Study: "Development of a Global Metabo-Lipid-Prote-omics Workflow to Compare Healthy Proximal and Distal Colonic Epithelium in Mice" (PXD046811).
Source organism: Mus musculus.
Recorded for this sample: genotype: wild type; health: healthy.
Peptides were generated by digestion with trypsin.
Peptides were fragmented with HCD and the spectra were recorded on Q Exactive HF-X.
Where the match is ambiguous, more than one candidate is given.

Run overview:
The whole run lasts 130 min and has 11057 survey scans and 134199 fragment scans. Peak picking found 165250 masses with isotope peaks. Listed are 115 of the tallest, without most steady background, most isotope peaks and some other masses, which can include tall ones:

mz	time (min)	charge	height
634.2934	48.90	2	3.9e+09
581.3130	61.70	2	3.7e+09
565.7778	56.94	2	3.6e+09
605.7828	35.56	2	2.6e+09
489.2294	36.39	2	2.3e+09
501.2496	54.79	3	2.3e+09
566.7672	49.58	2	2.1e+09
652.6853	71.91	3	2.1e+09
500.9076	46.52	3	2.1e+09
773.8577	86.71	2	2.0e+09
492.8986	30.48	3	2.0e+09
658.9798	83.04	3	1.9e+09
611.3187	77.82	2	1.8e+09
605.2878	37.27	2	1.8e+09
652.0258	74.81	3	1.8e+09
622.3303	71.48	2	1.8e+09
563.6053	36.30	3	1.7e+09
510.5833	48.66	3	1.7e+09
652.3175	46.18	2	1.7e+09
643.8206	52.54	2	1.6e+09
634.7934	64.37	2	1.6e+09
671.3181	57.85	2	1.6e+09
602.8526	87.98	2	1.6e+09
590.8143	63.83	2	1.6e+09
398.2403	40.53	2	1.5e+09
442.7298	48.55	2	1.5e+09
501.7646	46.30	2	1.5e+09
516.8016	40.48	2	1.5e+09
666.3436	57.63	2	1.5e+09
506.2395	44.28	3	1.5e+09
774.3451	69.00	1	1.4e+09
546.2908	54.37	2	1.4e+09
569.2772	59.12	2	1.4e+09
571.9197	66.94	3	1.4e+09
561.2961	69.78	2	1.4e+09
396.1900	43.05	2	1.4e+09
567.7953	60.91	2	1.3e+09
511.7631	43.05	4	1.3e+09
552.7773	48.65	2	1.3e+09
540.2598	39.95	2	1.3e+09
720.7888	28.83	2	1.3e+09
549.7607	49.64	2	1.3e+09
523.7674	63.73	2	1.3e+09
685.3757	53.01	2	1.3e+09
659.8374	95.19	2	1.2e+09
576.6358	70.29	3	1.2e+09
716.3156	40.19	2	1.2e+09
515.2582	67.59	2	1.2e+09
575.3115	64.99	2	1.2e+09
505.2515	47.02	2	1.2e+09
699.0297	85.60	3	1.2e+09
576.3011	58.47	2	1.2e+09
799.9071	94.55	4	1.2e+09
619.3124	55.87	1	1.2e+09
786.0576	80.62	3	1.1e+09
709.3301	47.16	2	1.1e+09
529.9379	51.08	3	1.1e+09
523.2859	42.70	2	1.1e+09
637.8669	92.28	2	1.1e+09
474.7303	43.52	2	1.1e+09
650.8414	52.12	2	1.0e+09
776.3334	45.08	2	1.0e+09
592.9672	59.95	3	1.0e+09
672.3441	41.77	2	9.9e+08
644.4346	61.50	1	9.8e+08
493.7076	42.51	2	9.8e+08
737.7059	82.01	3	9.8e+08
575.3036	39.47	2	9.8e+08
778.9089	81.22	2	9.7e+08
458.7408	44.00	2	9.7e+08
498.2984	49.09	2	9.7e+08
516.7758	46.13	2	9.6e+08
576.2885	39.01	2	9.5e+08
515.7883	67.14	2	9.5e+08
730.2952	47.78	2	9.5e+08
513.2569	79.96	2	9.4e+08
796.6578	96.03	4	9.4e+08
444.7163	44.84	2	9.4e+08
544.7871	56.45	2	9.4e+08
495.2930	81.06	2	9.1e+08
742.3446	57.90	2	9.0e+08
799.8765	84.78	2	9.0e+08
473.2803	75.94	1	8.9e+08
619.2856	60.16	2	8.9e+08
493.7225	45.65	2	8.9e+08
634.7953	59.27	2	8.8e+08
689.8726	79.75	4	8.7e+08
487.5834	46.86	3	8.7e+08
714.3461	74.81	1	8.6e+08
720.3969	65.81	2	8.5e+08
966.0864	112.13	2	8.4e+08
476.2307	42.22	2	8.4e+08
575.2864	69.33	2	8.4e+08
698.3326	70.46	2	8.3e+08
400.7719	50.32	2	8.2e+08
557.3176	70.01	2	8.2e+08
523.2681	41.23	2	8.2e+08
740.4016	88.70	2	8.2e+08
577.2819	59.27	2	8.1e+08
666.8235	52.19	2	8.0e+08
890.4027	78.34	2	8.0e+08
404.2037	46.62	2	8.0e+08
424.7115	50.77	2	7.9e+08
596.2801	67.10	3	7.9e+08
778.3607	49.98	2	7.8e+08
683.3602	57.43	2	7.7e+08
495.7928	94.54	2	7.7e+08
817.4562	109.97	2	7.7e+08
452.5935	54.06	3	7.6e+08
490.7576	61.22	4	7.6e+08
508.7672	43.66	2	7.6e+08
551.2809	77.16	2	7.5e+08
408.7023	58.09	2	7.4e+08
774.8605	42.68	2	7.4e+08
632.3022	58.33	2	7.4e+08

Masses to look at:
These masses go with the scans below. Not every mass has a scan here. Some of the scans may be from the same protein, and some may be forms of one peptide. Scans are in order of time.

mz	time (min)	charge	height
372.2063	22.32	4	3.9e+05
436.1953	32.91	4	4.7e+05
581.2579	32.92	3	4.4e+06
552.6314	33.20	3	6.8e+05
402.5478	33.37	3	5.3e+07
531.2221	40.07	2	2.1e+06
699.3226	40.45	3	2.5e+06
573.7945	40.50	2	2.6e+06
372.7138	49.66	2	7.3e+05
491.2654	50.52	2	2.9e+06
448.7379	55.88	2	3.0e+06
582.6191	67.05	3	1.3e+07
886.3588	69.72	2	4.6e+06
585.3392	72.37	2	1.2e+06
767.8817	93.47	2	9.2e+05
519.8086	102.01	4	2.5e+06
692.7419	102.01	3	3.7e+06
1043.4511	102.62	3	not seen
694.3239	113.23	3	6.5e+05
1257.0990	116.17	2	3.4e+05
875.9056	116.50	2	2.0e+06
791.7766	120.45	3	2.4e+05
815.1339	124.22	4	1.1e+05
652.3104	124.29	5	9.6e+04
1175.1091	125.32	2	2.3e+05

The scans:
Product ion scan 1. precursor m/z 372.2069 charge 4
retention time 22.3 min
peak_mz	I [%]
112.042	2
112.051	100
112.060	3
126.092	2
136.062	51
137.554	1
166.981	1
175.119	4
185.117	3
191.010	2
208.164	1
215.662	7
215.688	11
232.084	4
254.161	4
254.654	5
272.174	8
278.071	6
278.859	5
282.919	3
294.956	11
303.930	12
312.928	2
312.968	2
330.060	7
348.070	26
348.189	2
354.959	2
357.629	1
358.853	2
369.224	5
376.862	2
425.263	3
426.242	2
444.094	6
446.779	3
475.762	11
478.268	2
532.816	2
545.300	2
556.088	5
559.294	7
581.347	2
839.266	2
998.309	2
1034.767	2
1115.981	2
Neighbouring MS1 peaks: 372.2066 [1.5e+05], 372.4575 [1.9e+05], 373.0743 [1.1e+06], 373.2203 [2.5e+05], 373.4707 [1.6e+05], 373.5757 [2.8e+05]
Ion assignments:
175.119	y1
272.174	y2
369.224	y3
185.117	y3++
426.242	y4
475.762	y9++
254.161	b2
559.294	b11++
478.268	b9-H2O++
Rank 1: PRPGQPRPSSGPPR
Est. probability: 90%
From: Keratinocyte differentiation factor 1 (Kdf1, A2A9F4) (or a close relative)

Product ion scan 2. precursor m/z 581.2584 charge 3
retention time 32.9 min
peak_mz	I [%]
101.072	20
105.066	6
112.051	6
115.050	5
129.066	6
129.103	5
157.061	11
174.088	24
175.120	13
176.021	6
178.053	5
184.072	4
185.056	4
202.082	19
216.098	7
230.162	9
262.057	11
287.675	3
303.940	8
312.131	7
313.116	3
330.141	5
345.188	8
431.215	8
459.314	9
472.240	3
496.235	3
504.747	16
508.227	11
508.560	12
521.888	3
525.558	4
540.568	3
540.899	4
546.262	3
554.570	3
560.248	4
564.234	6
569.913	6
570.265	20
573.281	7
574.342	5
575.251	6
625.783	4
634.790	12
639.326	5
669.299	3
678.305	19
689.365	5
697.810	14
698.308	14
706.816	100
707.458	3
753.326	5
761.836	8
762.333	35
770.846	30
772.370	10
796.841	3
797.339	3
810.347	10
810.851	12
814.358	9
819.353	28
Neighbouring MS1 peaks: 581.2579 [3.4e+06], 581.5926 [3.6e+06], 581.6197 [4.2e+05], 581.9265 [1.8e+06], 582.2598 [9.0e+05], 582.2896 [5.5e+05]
Ion assignments:
175.120	y1
459.314	y3
230.162	y3++
574.342	y4
287.675	y4++
689.365	y5
345.188	y5++
431.215	y7++
504.747	y8++
570.265	y9++
634.790	y10++
678.305	y11++
706.816	y12++
770.846	y13++
814.358	y14++
202.082	b2
330.141	b3
496.235	y8-NH3++
625.783	y10-H2O++
669.299	y11-H2O++
697.810	y12-H2O++
698.308	y12-NH3++
761.836	y13-H2O++
762.333	y13-NH3++
184.072	b2-H2O
185.056	b2-NH3
312.131	b3-H2O
313.116	b3-NH3
174.088	a2
575.251	p-H2O+++
216.098	internal SQ
101.072	Q immonium
Rank 1: NSQGSEMFGDDDKRR
Est. probability: 99%
From: Desmoplakin (Dsp, E9Q557)

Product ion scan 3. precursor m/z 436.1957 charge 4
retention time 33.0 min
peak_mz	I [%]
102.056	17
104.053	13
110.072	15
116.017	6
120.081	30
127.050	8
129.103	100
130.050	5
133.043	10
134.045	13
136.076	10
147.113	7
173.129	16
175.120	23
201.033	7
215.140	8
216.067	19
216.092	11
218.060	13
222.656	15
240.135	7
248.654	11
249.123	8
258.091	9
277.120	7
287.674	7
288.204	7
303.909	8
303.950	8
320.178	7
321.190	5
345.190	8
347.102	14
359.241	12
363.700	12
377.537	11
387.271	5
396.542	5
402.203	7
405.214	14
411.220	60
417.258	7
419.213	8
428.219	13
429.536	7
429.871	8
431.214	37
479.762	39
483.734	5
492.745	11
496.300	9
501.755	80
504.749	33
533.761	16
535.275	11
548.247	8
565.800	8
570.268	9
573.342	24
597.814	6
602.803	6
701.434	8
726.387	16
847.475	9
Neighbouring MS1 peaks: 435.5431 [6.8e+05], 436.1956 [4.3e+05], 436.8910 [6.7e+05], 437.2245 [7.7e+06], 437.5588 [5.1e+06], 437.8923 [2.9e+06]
Same neutral mass as scan 2, at another charge and at about the same time. The peaks in common include scan 2's y1, y4++, y5++, y7++, y8++ and y9++.
Ion assignments:
175.120	y1
287.674	y4++
345.190	y5++
431.214	y7++
504.749	y8++
570.268	y9++
102.056	E immonium
104.053	M immonium
120.081	F immonium
Rank 1: NSQGSEMFGDDDKRR
Est. probability: 90%
From: Desmoplakin (Dsp, E9Q557)
Probably co-isolated: C(cam)GEPC(cam)KGEVLR (3+), giving b2 218.060, y2 288.204, b3 347.102, y3 387.271, y5 573.342, y6 701.434

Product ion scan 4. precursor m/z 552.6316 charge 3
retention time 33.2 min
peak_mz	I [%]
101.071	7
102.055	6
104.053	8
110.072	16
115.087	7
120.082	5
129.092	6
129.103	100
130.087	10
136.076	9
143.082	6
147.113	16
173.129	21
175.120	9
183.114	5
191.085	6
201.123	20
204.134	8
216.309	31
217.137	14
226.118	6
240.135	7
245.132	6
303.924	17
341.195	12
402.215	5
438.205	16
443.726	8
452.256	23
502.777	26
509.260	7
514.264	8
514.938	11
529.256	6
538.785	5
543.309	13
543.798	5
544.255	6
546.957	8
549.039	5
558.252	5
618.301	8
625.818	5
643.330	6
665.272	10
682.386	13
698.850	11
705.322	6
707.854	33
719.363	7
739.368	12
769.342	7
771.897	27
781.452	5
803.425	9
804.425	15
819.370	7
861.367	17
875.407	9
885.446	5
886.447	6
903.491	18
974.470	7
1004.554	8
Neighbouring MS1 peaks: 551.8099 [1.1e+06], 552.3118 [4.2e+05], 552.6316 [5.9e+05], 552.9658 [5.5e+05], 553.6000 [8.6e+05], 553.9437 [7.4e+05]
Ion assignments:
147.113	y1
204.134	y2
341.195	y3
682.386	y6
781.452	y7
643.330	y11++
707.854	y12++
771.897	y13++
514.938	y13+++
129.103	y1-H2O
130.087	y1-NH3
698.850	y12-H2O++
546.957	p-NH3+++
102.055	E immonium
110.072	H immonium
Rank 1: IKEC(cam)SEKVELVHGK
Est. probability: 99%
From: Cytoskeleton-associated protein 5 (Ckap5, A2AGT5)

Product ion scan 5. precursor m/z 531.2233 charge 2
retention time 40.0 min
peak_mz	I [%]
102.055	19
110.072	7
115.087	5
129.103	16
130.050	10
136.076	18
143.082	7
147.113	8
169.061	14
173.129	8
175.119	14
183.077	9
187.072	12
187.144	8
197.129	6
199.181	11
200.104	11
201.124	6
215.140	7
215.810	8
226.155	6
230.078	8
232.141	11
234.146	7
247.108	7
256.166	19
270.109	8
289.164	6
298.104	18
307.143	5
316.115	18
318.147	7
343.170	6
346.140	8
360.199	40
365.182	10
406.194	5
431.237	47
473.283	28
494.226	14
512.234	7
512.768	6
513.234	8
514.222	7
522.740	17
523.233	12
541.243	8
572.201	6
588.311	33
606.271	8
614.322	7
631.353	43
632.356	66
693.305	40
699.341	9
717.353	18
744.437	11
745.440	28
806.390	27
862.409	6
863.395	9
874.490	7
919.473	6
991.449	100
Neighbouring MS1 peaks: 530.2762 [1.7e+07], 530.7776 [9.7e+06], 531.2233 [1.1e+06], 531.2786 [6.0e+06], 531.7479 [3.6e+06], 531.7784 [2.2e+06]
Ion assignments:
147.113	y1
307.143	y2
541.243	y4
230.078	b2
129.103	y1-H2O
523.233	y4-H2O
136.076	Y immonium
Rank 1: DNYQSFC(cam)K
Est. probability: 90%
From: Desmoplakin (Dsp, E9Q557)
Probably co-isolated: AAIISAEGDSK (2+), giving b2 143.082, y2 234.146, b3 256.166, y4 406.194, y6 606.271, y7 693.305, y8 806.390, y9 919.473

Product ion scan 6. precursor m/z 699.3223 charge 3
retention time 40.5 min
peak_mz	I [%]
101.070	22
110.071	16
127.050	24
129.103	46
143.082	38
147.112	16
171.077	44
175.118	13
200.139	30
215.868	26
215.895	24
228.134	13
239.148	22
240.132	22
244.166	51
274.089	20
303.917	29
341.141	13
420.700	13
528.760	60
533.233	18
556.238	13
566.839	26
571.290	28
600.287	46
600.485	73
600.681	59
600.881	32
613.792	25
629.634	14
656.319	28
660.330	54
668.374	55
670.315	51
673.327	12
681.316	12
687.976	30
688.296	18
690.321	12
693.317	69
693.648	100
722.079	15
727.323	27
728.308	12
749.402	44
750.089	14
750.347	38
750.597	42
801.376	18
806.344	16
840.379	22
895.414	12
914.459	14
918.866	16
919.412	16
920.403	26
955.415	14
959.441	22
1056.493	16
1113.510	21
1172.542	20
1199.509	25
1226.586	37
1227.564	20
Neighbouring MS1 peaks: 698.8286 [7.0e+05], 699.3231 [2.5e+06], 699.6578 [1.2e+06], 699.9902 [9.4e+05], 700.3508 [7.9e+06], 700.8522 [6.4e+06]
Ion assignments:
147.112	y1
244.166	y2
533.233	y4
727.323	y6
420.700	y7++
955.415	y8
1199.509	y10
806.344	y14++
920.403	y16++
670.315	b6
129.103	y1-H2O
239.148	b2-H2O
240.132	b2-NH3
101.070	a1
693.317	p-H2O+++
693.648	p-NH3+++
110.071	H immonium
Rank 1: QKNNGQNLDEDLGHC(cam)EPK
Est. probability: 99%
From: GrpE protein homolog 1, mitochondrial (Grpel1, Q99LP6)

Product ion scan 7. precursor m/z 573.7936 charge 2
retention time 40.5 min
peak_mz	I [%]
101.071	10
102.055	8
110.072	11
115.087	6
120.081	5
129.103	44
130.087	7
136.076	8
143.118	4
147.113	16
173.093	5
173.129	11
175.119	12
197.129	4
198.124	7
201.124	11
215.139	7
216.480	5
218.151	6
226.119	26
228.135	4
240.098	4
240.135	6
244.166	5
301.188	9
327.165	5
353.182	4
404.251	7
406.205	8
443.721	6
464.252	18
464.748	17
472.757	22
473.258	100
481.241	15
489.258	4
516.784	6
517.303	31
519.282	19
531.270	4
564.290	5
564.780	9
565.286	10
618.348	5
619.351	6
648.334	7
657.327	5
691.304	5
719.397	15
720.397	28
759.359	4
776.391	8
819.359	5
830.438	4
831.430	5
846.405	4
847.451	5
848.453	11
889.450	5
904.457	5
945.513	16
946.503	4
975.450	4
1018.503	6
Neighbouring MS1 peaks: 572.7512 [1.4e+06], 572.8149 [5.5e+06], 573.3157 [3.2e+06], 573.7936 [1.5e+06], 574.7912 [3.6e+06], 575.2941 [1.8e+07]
Ion assignments:
147.113	y1
301.188	y3
889.450	y8
1018.503	y9
846.405	b7
129.103	y1-H2O
130.087	y1-NH3
240.135	b2-H2O
565.286	p-NH3++
102.055	E immonium
Rank 1: KEDLC(cam)ISPGK
Est. probability: 90%
From: Exosome complex component RRP43 (Exosc8, Q9D753)
Probably co-isolated: EIQQELSSGR (2+), giving y1 175.119, y4 406.205, y6 648.334, y7 776.391, y8 904.457

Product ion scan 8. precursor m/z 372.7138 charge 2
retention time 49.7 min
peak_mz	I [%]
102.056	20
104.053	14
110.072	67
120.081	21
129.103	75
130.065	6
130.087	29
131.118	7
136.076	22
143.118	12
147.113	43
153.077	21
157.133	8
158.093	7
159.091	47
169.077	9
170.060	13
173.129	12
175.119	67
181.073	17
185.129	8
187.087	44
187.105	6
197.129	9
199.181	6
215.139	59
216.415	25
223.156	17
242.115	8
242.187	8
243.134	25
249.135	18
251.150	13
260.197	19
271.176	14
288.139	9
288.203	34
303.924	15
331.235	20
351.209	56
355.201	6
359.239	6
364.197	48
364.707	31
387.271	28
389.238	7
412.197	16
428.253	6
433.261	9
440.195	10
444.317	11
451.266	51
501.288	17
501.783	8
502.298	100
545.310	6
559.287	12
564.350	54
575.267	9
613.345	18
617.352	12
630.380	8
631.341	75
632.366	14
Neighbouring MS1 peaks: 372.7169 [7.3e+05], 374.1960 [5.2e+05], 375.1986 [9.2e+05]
Ion assignments:
147.113	y1
260.197	y2
331.235	y3
502.298	y5
631.341	y6
243.134	b2
129.103	y1-H2O
130.087	y1-NH3
242.187	y2-H2O
428.253	y4-NH3
215.139	a2
102.056	E immonium
Rank 1: LEGNALK
Est. probability: 75%
Not ruled out: another sequence or form (25%)
From: Enkurin domain-containing protein 1 (Enkd1, Q7TSV9), if the peptide is right

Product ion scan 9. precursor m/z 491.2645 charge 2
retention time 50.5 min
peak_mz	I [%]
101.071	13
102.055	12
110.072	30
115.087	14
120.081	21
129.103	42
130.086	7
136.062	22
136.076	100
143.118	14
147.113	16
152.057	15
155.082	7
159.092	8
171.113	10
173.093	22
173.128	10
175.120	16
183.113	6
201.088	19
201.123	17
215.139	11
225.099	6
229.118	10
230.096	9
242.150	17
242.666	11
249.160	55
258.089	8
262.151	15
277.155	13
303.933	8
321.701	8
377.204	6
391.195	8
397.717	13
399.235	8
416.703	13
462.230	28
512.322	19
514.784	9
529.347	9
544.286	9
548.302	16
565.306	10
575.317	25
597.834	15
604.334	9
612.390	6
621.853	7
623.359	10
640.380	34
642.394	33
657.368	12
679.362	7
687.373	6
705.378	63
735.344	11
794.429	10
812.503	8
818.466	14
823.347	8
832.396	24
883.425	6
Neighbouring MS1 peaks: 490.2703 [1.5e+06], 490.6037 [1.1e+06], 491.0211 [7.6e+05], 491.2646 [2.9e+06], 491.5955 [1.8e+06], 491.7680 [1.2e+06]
Ion assignments:
147.113	y1
377.204	y3
604.334	y5
705.378	y6
818.466	y7
277.155	b2
129.103	y1-H2O
130.086	y1-NH3
687.373	y6-H2O
249.160	a2
102.055	E immonium
136.076	Y immonium
Rank 1: YLTLNTEK
Est. probability: 99%
From: Cholinesterase (Bche, Q03311)

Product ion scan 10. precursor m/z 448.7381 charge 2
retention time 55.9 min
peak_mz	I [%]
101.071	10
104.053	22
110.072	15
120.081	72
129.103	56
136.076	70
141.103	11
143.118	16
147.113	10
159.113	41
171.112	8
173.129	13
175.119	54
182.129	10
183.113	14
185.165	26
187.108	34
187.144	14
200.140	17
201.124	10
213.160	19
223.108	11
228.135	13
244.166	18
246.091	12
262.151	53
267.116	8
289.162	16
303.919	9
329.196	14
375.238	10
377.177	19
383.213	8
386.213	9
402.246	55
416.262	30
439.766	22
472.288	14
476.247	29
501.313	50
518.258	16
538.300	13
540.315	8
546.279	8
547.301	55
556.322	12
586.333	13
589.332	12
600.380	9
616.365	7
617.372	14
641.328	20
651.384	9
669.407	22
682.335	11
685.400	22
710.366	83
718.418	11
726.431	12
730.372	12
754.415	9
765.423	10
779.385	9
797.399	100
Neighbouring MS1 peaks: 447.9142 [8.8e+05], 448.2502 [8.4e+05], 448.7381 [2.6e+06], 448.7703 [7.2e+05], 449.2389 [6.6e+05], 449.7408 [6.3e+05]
Ion assignments:
175.119	y1
416.262	y3
547.301	y4
710.366	y5
797.399	y6
187.108	b2
779.385	y6-H2O
159.113	a2
101.071	Q immonium
104.053	M immonium
136.076	Y immonium
Rank 1: VSYMQLR
Est. probability: 99%
From: Desmoplakin (Dsp, E9Q557)

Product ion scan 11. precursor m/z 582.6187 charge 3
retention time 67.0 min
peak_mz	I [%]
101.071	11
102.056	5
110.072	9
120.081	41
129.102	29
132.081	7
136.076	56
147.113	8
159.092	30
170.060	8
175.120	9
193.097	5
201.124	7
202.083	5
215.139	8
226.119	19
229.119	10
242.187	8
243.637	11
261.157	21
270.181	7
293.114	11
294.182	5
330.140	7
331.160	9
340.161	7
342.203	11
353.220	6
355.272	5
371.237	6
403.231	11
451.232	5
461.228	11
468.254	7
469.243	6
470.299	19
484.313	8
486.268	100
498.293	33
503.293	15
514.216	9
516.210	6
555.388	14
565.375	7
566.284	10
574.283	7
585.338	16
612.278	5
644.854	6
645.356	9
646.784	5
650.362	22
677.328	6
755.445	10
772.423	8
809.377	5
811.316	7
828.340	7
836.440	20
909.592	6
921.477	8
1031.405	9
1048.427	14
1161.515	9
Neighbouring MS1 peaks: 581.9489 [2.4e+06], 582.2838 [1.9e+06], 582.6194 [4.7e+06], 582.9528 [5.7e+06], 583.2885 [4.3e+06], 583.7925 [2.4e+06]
Ion assignments:
147.113	y1
261.157	y2
486.268	y4
243.637	y4++
585.338	y5
755.445	y7
828.340	b6
1048.427	b8
1161.515	b9
129.102	y1-H2O
468.254	y4-H2O
469.243	y4-NH3
811.316	b6-NH3
1031.405	b8-NH3
516.210	b8-NH3++
226.119	internal PQ
270.181	internal GLV
340.161	internal PQN
101.071	Q immonium
102.056	E immonium
110.072	H immonium
120.081	F immonium
136.076	Y immonium
159.092	W immonium
Rank 1: WFNHENYGLVPQNK
Est. probability: 99%
From: Dimethylaniline monooxygenase [N-oxide-forming] 2 (Fmo2, Q8K2I3)

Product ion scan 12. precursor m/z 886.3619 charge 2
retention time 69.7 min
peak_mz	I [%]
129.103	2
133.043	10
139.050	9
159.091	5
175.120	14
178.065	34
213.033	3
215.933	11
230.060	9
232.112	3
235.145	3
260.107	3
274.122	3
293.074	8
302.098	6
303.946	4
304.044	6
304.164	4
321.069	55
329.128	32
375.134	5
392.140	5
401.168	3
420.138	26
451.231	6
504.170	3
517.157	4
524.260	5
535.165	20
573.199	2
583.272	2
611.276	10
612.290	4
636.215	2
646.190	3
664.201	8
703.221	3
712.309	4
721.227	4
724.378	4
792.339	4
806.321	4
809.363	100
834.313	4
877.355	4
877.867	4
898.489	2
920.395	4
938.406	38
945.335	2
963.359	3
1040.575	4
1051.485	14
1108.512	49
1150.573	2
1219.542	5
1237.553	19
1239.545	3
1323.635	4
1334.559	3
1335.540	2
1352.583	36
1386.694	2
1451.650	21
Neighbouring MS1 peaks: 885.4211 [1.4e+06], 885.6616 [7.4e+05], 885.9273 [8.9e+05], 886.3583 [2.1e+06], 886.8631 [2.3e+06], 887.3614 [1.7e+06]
Ion assignments:
175.120	y1
304.164	y2
451.231	y3
712.309	y5
809.363	y6
938.406	y7
1051.485	y8
1108.512	y9
1237.553	y10
1352.583	y11
1451.650	y12
321.069	b2
420.138	b3
535.165	b4
664.201	b5
721.227	b6
834.313	b7
963.359	b8
792.339	y6-NH3
920.395	y7-H2O
1219.542	y10-H2O
1334.559	y11-H2O
517.157	b4-H2O
703.221	b6-H2O
133.043	a1
293.074	a2
392.140	a3
636.215	a5
806.321	a7
877.355	p-H2O++
232.112	internal C(cam)V-CO
260.107	internal C(cam)V
302.098	internal DEG
375.134	internal C(cam)VD
401.168	internal VDEG
Rank 1: C(cam)C(cam)VDEGLEPTC(cam)FER
Est. probability: 99%
From: Dimethylaniline monooxygenase [N-oxide-forming] 2 (Fmo2, Q8K2I3)

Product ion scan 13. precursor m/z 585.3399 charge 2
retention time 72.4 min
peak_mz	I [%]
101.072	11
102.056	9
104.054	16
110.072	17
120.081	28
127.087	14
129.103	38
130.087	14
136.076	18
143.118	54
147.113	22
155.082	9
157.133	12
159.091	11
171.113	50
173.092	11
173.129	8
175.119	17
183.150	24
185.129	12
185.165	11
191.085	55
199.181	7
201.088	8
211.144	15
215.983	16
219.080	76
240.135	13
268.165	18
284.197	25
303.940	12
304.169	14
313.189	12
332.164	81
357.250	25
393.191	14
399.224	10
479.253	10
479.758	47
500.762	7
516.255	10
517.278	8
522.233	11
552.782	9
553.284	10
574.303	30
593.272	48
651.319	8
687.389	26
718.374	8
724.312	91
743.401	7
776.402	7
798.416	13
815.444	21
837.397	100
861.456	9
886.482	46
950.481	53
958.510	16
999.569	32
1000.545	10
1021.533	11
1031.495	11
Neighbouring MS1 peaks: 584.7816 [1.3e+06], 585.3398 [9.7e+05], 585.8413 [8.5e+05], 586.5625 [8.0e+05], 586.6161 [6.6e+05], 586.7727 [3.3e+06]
Ion assignments:
147.113	y1
357.250	y3
517.278	y4
574.303	y5
687.389	y6
815.444	y7
886.482	y8
999.569	y9
171.113	b2
284.197	b3
129.103	y1-H2O
130.087	y1-NH3
798.416	y7-NH3
143.118	a2
313.189	internal LAQ
101.072	Q immonium
Rank 1: AVLAQLGC(cam)PIK
Est. probability: 99%
From: NLR family member X1 (Nlrx1, Q3TL44)

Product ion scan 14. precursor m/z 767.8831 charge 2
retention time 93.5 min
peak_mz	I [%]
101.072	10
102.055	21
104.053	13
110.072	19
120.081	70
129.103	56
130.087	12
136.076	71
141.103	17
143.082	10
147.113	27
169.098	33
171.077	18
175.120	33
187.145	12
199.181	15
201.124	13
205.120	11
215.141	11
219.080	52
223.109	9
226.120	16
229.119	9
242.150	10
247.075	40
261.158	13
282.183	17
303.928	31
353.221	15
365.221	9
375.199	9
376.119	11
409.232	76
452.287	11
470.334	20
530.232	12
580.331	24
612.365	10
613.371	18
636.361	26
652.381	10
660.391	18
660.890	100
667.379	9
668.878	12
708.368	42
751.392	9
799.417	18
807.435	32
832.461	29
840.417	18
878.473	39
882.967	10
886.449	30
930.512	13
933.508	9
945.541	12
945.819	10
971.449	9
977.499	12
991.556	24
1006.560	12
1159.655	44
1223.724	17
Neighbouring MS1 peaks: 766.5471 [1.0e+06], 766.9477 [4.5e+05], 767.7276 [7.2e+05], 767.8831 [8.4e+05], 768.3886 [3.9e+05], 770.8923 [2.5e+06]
Ion assignments:
147.113	y1
261.158	y2
375.199	y3
708.368	y6
807.435	y7
878.473	y8
991.556	y9
1159.655	y11
580.331	y11++
247.075	b2
376.119	b3
129.103	y1-H2O
130.087	y1-NH3
219.080	a2
282.183	internal PAL
353.221	internal PALA
452.287	internal PALAV
102.055	E immonium
104.053	M immonium
120.081	F immonium
Rank 1: DMEPALAVSVFNNK
Est. probability: 99%
From: Torsin-1A (Tor1a, Q9ER39)

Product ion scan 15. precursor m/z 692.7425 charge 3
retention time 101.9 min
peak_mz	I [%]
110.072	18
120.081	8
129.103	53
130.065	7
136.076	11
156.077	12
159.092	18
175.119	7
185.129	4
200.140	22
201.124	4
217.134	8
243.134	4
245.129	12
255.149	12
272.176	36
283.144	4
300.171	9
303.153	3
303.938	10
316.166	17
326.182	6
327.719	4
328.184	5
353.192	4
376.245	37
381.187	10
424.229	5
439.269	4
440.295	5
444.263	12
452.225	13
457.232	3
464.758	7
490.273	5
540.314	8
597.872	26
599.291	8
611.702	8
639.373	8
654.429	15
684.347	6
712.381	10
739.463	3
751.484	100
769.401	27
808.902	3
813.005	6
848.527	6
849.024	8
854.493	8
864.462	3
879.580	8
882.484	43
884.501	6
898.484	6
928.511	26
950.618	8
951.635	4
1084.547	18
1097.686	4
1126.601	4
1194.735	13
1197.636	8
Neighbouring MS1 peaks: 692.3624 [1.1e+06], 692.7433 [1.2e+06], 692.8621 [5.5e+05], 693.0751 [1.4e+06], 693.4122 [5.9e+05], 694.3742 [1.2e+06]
Ion assignments:
175.119	y1
654.429	y6
327.719	y6++
751.484	y7
376.245	y7++
879.580	y8
440.295	y8++
950.618	y9
1097.686	y10
1194.735	y11
597.872	y11++
739.463	y14++
813.005	y15++
848.527	y16++
611.702	y17+++
381.187	b4
452.225	b5
599.291	b6
712.381	b7
769.401	b8
882.484	b9
490.273	b10++
1126.601	b11
1197.636	b12
864.462	b9-H2O
353.192	a4
424.229	a5
854.493	a9
200.140	internal AK
217.134	internal PF-CO
245.129	internal PF
316.166	internal PFA
444.263	internal PFAK
110.072	H immonium
120.081	F immonium
849.024	y16++ isotope
Rank 1: SGVHAFLGIPFAKPPVGLLR
Est. probability: 99%
From: Pyrethroid hydrolase Ces2a (Ces2a, Q8QZR3)
Probably co-isolated: WLGEMQVTLGLH (2+), giving y1 156.077, b2 300.171, y3 326.182, y4 439.269, y5 540.314, y8 898.484, y10 1084.547

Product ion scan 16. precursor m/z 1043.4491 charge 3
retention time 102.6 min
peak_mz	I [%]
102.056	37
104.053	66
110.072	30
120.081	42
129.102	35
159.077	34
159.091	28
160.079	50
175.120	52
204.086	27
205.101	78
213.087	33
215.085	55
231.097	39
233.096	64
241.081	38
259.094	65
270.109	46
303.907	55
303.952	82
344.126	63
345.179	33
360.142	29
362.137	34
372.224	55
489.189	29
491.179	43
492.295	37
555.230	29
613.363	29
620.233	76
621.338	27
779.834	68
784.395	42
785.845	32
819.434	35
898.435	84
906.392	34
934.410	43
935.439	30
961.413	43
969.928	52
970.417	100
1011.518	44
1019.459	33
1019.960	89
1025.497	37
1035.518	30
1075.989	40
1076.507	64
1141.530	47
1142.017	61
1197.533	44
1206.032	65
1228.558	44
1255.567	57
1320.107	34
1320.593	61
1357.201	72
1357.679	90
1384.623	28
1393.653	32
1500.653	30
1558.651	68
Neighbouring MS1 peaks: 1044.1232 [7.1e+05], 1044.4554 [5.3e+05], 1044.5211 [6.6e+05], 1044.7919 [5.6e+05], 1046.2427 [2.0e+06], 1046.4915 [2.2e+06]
Ion assignments:
175.120	y1
1141.530	y10
1558.651	y13
779.834	y13++
1206.032	y20++
1500.653	y24++
785.845	b12++
1197.533	y20-NH3++
102.056	E immonium
104.053	M immonium
110.072	H immonium
120.081	F immonium
Rank 1: KYC(cam)EHDFQMLFAPC(cam)C(cam)GFC(cam)GEFVIGR
Est. probability: 60%
Not ruled out: another sequence or form (40%)
From: LIM and senescent cell antigen-like-containing domain protein 2 (Lims2, Q91XD2), if the peptide is right

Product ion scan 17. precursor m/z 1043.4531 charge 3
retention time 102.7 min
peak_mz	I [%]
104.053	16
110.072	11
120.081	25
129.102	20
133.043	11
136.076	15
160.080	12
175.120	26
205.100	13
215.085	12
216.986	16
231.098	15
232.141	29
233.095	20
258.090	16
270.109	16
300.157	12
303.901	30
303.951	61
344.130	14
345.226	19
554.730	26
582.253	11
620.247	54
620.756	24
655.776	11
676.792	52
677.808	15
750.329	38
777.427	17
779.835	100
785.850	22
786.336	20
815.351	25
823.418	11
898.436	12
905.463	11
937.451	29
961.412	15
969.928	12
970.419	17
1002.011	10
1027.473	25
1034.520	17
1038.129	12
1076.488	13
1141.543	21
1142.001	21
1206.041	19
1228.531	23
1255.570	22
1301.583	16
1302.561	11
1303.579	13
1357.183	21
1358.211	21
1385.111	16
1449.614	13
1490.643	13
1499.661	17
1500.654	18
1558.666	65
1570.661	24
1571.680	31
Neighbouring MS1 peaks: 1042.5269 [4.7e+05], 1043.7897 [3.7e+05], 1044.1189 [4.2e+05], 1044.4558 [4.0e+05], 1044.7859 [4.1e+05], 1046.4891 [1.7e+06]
Ion assignments:
175.120	y1
232.141	y2
345.226	y3
777.427	y7
937.451	y8
1141.543	y10
1301.583	y11
1558.666	y13
779.835	y13++
815.351	y14++
1206.041	y20++
554.730	b8++
620.247	b9++
676.792	b10++
1499.661	b11
750.329	b11++
1570.661	b12
785.850	b12++
258.090	internal PC(cam)
104.053	M immonium
110.072	H immonium
120.081	F immonium
133.043	C(cam) immonium
136.076	Y immonium
1500.654	b11 isotope
Rank 1: KYC(cam)EHDFQMLFAPC(cam)C(cam)GFC(cam)GEFVIGR
Est. probability: 99%
From: LIM and senescent cell antigen-like-containing domain protein 2 (Lims2, Q91XD2)

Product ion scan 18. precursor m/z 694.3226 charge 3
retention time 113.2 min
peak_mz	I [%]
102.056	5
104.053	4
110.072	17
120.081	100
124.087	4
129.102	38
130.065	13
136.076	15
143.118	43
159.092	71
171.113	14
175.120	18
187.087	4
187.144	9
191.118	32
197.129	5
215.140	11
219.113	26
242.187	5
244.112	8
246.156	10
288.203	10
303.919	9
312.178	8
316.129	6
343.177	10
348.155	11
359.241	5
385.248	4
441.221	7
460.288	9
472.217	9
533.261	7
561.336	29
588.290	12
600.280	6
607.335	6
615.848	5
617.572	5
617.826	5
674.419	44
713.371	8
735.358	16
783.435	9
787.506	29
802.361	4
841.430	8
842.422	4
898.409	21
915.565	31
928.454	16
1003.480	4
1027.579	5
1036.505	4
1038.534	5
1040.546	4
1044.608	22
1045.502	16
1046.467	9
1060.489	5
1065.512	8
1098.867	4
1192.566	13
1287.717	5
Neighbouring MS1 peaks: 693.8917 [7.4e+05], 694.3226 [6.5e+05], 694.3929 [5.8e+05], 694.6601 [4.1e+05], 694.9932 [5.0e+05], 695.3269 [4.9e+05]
Ion assignments:
175.120	y1
312.178	y2
441.221	y3
588.290	y4
735.358	y5
1192.566	y8
219.113	b2
348.155	b3
191.118	a2
102.056	E immonium
110.072	H immonium
120.081	F immonium
136.076	Y immonium
Rank 1: FAELENNAFFYFFEHR
Est. probability: 99%
From: Cholinesterase (Bche, Q03311)

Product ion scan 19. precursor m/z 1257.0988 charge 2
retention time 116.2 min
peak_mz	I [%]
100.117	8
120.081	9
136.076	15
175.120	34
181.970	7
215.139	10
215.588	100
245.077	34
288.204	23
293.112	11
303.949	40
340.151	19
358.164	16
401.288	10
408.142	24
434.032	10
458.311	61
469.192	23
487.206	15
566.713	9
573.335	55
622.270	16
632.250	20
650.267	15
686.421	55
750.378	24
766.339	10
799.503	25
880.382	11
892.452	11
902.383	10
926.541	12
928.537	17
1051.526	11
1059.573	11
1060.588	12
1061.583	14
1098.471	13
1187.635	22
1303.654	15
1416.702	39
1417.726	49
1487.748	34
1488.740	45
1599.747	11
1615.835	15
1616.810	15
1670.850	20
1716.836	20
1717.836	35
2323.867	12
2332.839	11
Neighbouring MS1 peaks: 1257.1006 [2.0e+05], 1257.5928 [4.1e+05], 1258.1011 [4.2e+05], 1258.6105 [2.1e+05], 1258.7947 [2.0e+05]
Ion assignments:
175.120	y1
288.204	y2
401.288	y3
458.311	y4
573.335	y5
686.421	y6
799.503	y7
928.537	y8
1059.573	y9
1187.635	y10
1416.702	y12
1487.748	y13
1615.835	y14
1716.836	y15
358.164	b3
487.206	b4
650.267	b5
340.151	b3-H2O
469.192	b4-H2O
632.250	b5-H2O
880.382	b7-H2O
215.139	a2
622.270	a5
245.077	internal DE
293.112	internal EY
408.142	internal DEY
120.081	F immonium
136.076	Y immonium
1488.740	y13 isotope
1717.836	y15 isotope
Rank 1: ELDEYFTQANDQMEIIDGLIR
Est. probability: 99%
From: Desmoplakin (Dsp, E9Q557)

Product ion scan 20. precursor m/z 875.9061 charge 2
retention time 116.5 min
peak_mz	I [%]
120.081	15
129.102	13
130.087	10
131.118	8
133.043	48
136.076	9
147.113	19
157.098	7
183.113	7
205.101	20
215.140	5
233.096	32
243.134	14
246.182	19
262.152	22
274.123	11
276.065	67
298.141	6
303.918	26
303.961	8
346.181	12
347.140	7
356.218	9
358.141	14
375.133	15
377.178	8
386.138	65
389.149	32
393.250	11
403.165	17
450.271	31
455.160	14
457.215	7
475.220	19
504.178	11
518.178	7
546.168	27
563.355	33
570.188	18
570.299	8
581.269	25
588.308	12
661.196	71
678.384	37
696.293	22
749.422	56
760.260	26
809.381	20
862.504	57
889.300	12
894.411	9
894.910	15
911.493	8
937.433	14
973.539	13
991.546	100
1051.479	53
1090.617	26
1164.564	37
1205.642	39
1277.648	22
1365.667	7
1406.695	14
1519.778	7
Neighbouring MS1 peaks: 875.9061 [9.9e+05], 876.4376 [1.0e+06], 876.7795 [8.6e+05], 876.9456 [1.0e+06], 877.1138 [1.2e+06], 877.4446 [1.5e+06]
Ion assignments:
147.113	y1
246.182	y2
393.250	y3
450.271	y4
563.355	y5
678.384	y6
749.422	y7
862.504	y8
991.546	y9
1090.617	y10
1205.642	y11
1365.667	y12
386.138	b3
546.168	b4
661.196	b5
760.260	b6
889.300	b7
129.102	y1-H2O
130.087	y1-NH3
973.539	y9-H2O
358.141	a3
215.140	internal EL-CO
243.134	internal EL
274.123	internal LC(cam)
276.065	internal C(cam)D
375.133	internal C(cam)DV
389.149	internal LC(cam)D
403.165	internal ELC(cam)
504.178	internal C(cam)DVE
120.081	F immonium
133.043	C(cam) immonium
Rank 1: C(pyrocam)ELC(cam)DVELADLGFVK
Est. probability: 70%
Not ruled out: another sequence or form (30%)
From: LIM and senescent cell antigen-like-containing domain protein 2 (Lims2, Q91XD2), if the peptide is right

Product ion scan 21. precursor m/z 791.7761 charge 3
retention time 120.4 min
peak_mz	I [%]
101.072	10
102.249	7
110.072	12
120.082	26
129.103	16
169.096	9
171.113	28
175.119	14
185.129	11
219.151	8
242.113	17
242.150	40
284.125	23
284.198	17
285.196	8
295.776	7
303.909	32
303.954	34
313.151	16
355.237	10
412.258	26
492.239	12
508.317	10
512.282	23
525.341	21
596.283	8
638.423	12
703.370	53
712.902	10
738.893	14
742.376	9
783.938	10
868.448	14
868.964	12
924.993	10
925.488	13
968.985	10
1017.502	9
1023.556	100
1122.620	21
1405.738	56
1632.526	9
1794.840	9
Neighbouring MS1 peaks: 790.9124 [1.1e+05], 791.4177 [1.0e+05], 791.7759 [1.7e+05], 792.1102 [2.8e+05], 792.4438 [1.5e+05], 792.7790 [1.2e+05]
Ion assignments:
175.119	y1
492.239	y3
742.376	y5
1023.556	y8
512.282	y8++
1122.620	y9
1405.738	y12
703.370	y12++
738.893	y13++
868.448	y16++
924.993	y17++
171.113	b2
284.198	b3
412.258	b4
525.341	b5
638.423	b6
508.317	b5-NH3
169.096	internal AP
185.129	internal AL
242.150	internal LQ
284.125	internal PAD
355.237	internal LQL
101.072	Q immonium
110.072	H immonium
925.488	y17++ isotope
Rank 1: AVLQLLGTTAPADVPALLHWMR
Est. probability: 99%
From: RIKEN cDNA 2700097O09 gene (2700097O09Rik, Q6PGK3)

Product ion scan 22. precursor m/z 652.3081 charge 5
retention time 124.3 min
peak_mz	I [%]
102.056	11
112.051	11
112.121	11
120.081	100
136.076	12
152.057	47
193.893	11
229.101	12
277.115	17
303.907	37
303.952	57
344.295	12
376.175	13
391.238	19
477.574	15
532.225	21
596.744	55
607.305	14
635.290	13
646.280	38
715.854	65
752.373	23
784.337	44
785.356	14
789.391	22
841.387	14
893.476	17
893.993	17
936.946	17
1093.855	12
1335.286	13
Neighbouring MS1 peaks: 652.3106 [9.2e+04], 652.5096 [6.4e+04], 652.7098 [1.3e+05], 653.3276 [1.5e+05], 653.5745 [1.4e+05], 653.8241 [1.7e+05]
Ion assignments:
715.854	y13++
477.574	y13+++
789.391	y14++
607.305	y16+++
635.290	b5
532.225	b9++
596.744	b10++
646.280	b11++
784.337	b13++
229.101	internal PM
102.056	E immonium
120.081	F immonium
Rank 1: RHPDEPSEDEVFELFPMFMGGLLSAHNR
Est. probability: 90%
From: NLR family member X1 (Nlrx1, Q3TL44)

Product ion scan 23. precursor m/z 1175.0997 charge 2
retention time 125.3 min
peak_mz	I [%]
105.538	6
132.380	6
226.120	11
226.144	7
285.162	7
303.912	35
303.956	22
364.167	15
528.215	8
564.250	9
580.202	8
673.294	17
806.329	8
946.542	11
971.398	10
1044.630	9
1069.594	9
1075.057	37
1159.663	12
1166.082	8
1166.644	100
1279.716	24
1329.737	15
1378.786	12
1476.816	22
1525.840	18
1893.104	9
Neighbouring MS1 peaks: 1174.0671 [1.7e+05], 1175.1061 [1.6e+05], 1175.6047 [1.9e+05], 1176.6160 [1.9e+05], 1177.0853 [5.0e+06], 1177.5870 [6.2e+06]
Ion assignments:
1069.594	y9
1166.644	y10
1279.716	y11
1378.786	y12
1525.840	y13
971.398	b8
528.215	b5-H2O
806.329	b7-H2O
1166.082	p-H2O++
Rank 1: EMLGDFMFVIPALQVAHFQR
Est. probability: 90%
From: Pyrethroid hydrolase Ces2a (Ces2a, Q8QZR3)

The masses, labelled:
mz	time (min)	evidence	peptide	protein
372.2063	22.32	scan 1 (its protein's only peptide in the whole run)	PRPGQPRPSSGPPR	Kdf1 (or a close relative) (rests on one peptide)
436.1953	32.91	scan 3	NSQGSEMFGDDDKRR	Dsp
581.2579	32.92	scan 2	NSQGSEMFGDDDKRR	Dsp
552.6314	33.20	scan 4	IKEC(cam)SEKVELVHGK	Ckap5
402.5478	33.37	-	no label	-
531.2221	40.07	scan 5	DNYQSFC(cam)K	Dsp
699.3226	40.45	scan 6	QKNNGQNLDEDLGHC(cam)EPK	Grpel1
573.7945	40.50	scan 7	KEDLC(cam)ISPGK	Exosc8
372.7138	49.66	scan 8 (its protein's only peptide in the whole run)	LEGNALK (uncertain)	Enkd1, if the peptide is right (rests on one peptide)
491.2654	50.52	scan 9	YLTLNTEK	Bche
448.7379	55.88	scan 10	VSYMQLR	Dsp
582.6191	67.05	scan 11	WFNHENYGLVPQNK	Fmo2
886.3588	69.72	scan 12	C(cam)C(cam)VDEGLEPTC(cam)FER	Fmo2
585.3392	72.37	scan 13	AVLAQLGC(cam)PIK	Nlrx1
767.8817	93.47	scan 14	DMEPALAVSVFNNK	Tor1a
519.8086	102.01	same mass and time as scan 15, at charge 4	SGVHAFLGIPFAKPPVGLLR	Ces2a
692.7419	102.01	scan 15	SGVHAFLGIPFAKPPVGLLR	Ces2a
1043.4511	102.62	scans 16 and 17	KYC(cam)EHDFQMLFAPC(cam)C(cam)GFC(cam)GEFVIGR	Lims2
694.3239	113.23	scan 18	FAELENNAFFYFFEHR	Bche
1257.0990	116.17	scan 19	ELDEYFTQANDQMEIIDGLIR	Dsp
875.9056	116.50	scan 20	C(pyrocam)ELC(cam)DVELADLGFVK (uncertain)	Lims2, if the peptide is right
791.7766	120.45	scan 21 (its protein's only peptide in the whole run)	AVLQLLGTTAPADVPALLHWMR	RIKEN cDNA 2700097O09 gene (Q6PGK3) (rests on one peptide)
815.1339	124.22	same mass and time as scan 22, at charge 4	RHPDEPSEDEVFELFPMFMGGLLSAHNR	Nlrx1
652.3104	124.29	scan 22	RHPDEPSEDEVFELFPMFMGGLLSAHNR	Nlrx1
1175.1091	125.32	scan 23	EMLGDFMFVIPALQVAHFQR	Ces2a

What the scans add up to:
- Scans 2, 3, 5, 10 and 19: 4 peptides of Desmoplakin (Dsp, E9Q557). These scans cover residues 118-138, 605-619, 905-912 and 2193-2199 of its 2883 residues.
- Scans 9 and 18: 2 peptides of Cholinesterase (Bche, Q03311). These scans cover residues 438-453 and 529-536 of its 603 residues.
- Scans 11 and 12: 2 peptides of Dimethylaniline monooxygenase [N-oxide-forming] 2 (Fmo2, Q8K2I3). These scans cover residues 20-33 and 263-276 of its 535 residues.
- Scans 13 and 22: 2 peptides of NLR family member X1 (Nlrx1, Q3TL44). These scans cover residues 609-647 of its 975 residues.
- Scans 15 and 23: 2 peptides of Pyrethroid hydrolase Ces2a (Ces2a, Q8QZR3). These scans cover residues 53-72 and 408-427 of its 558 residues.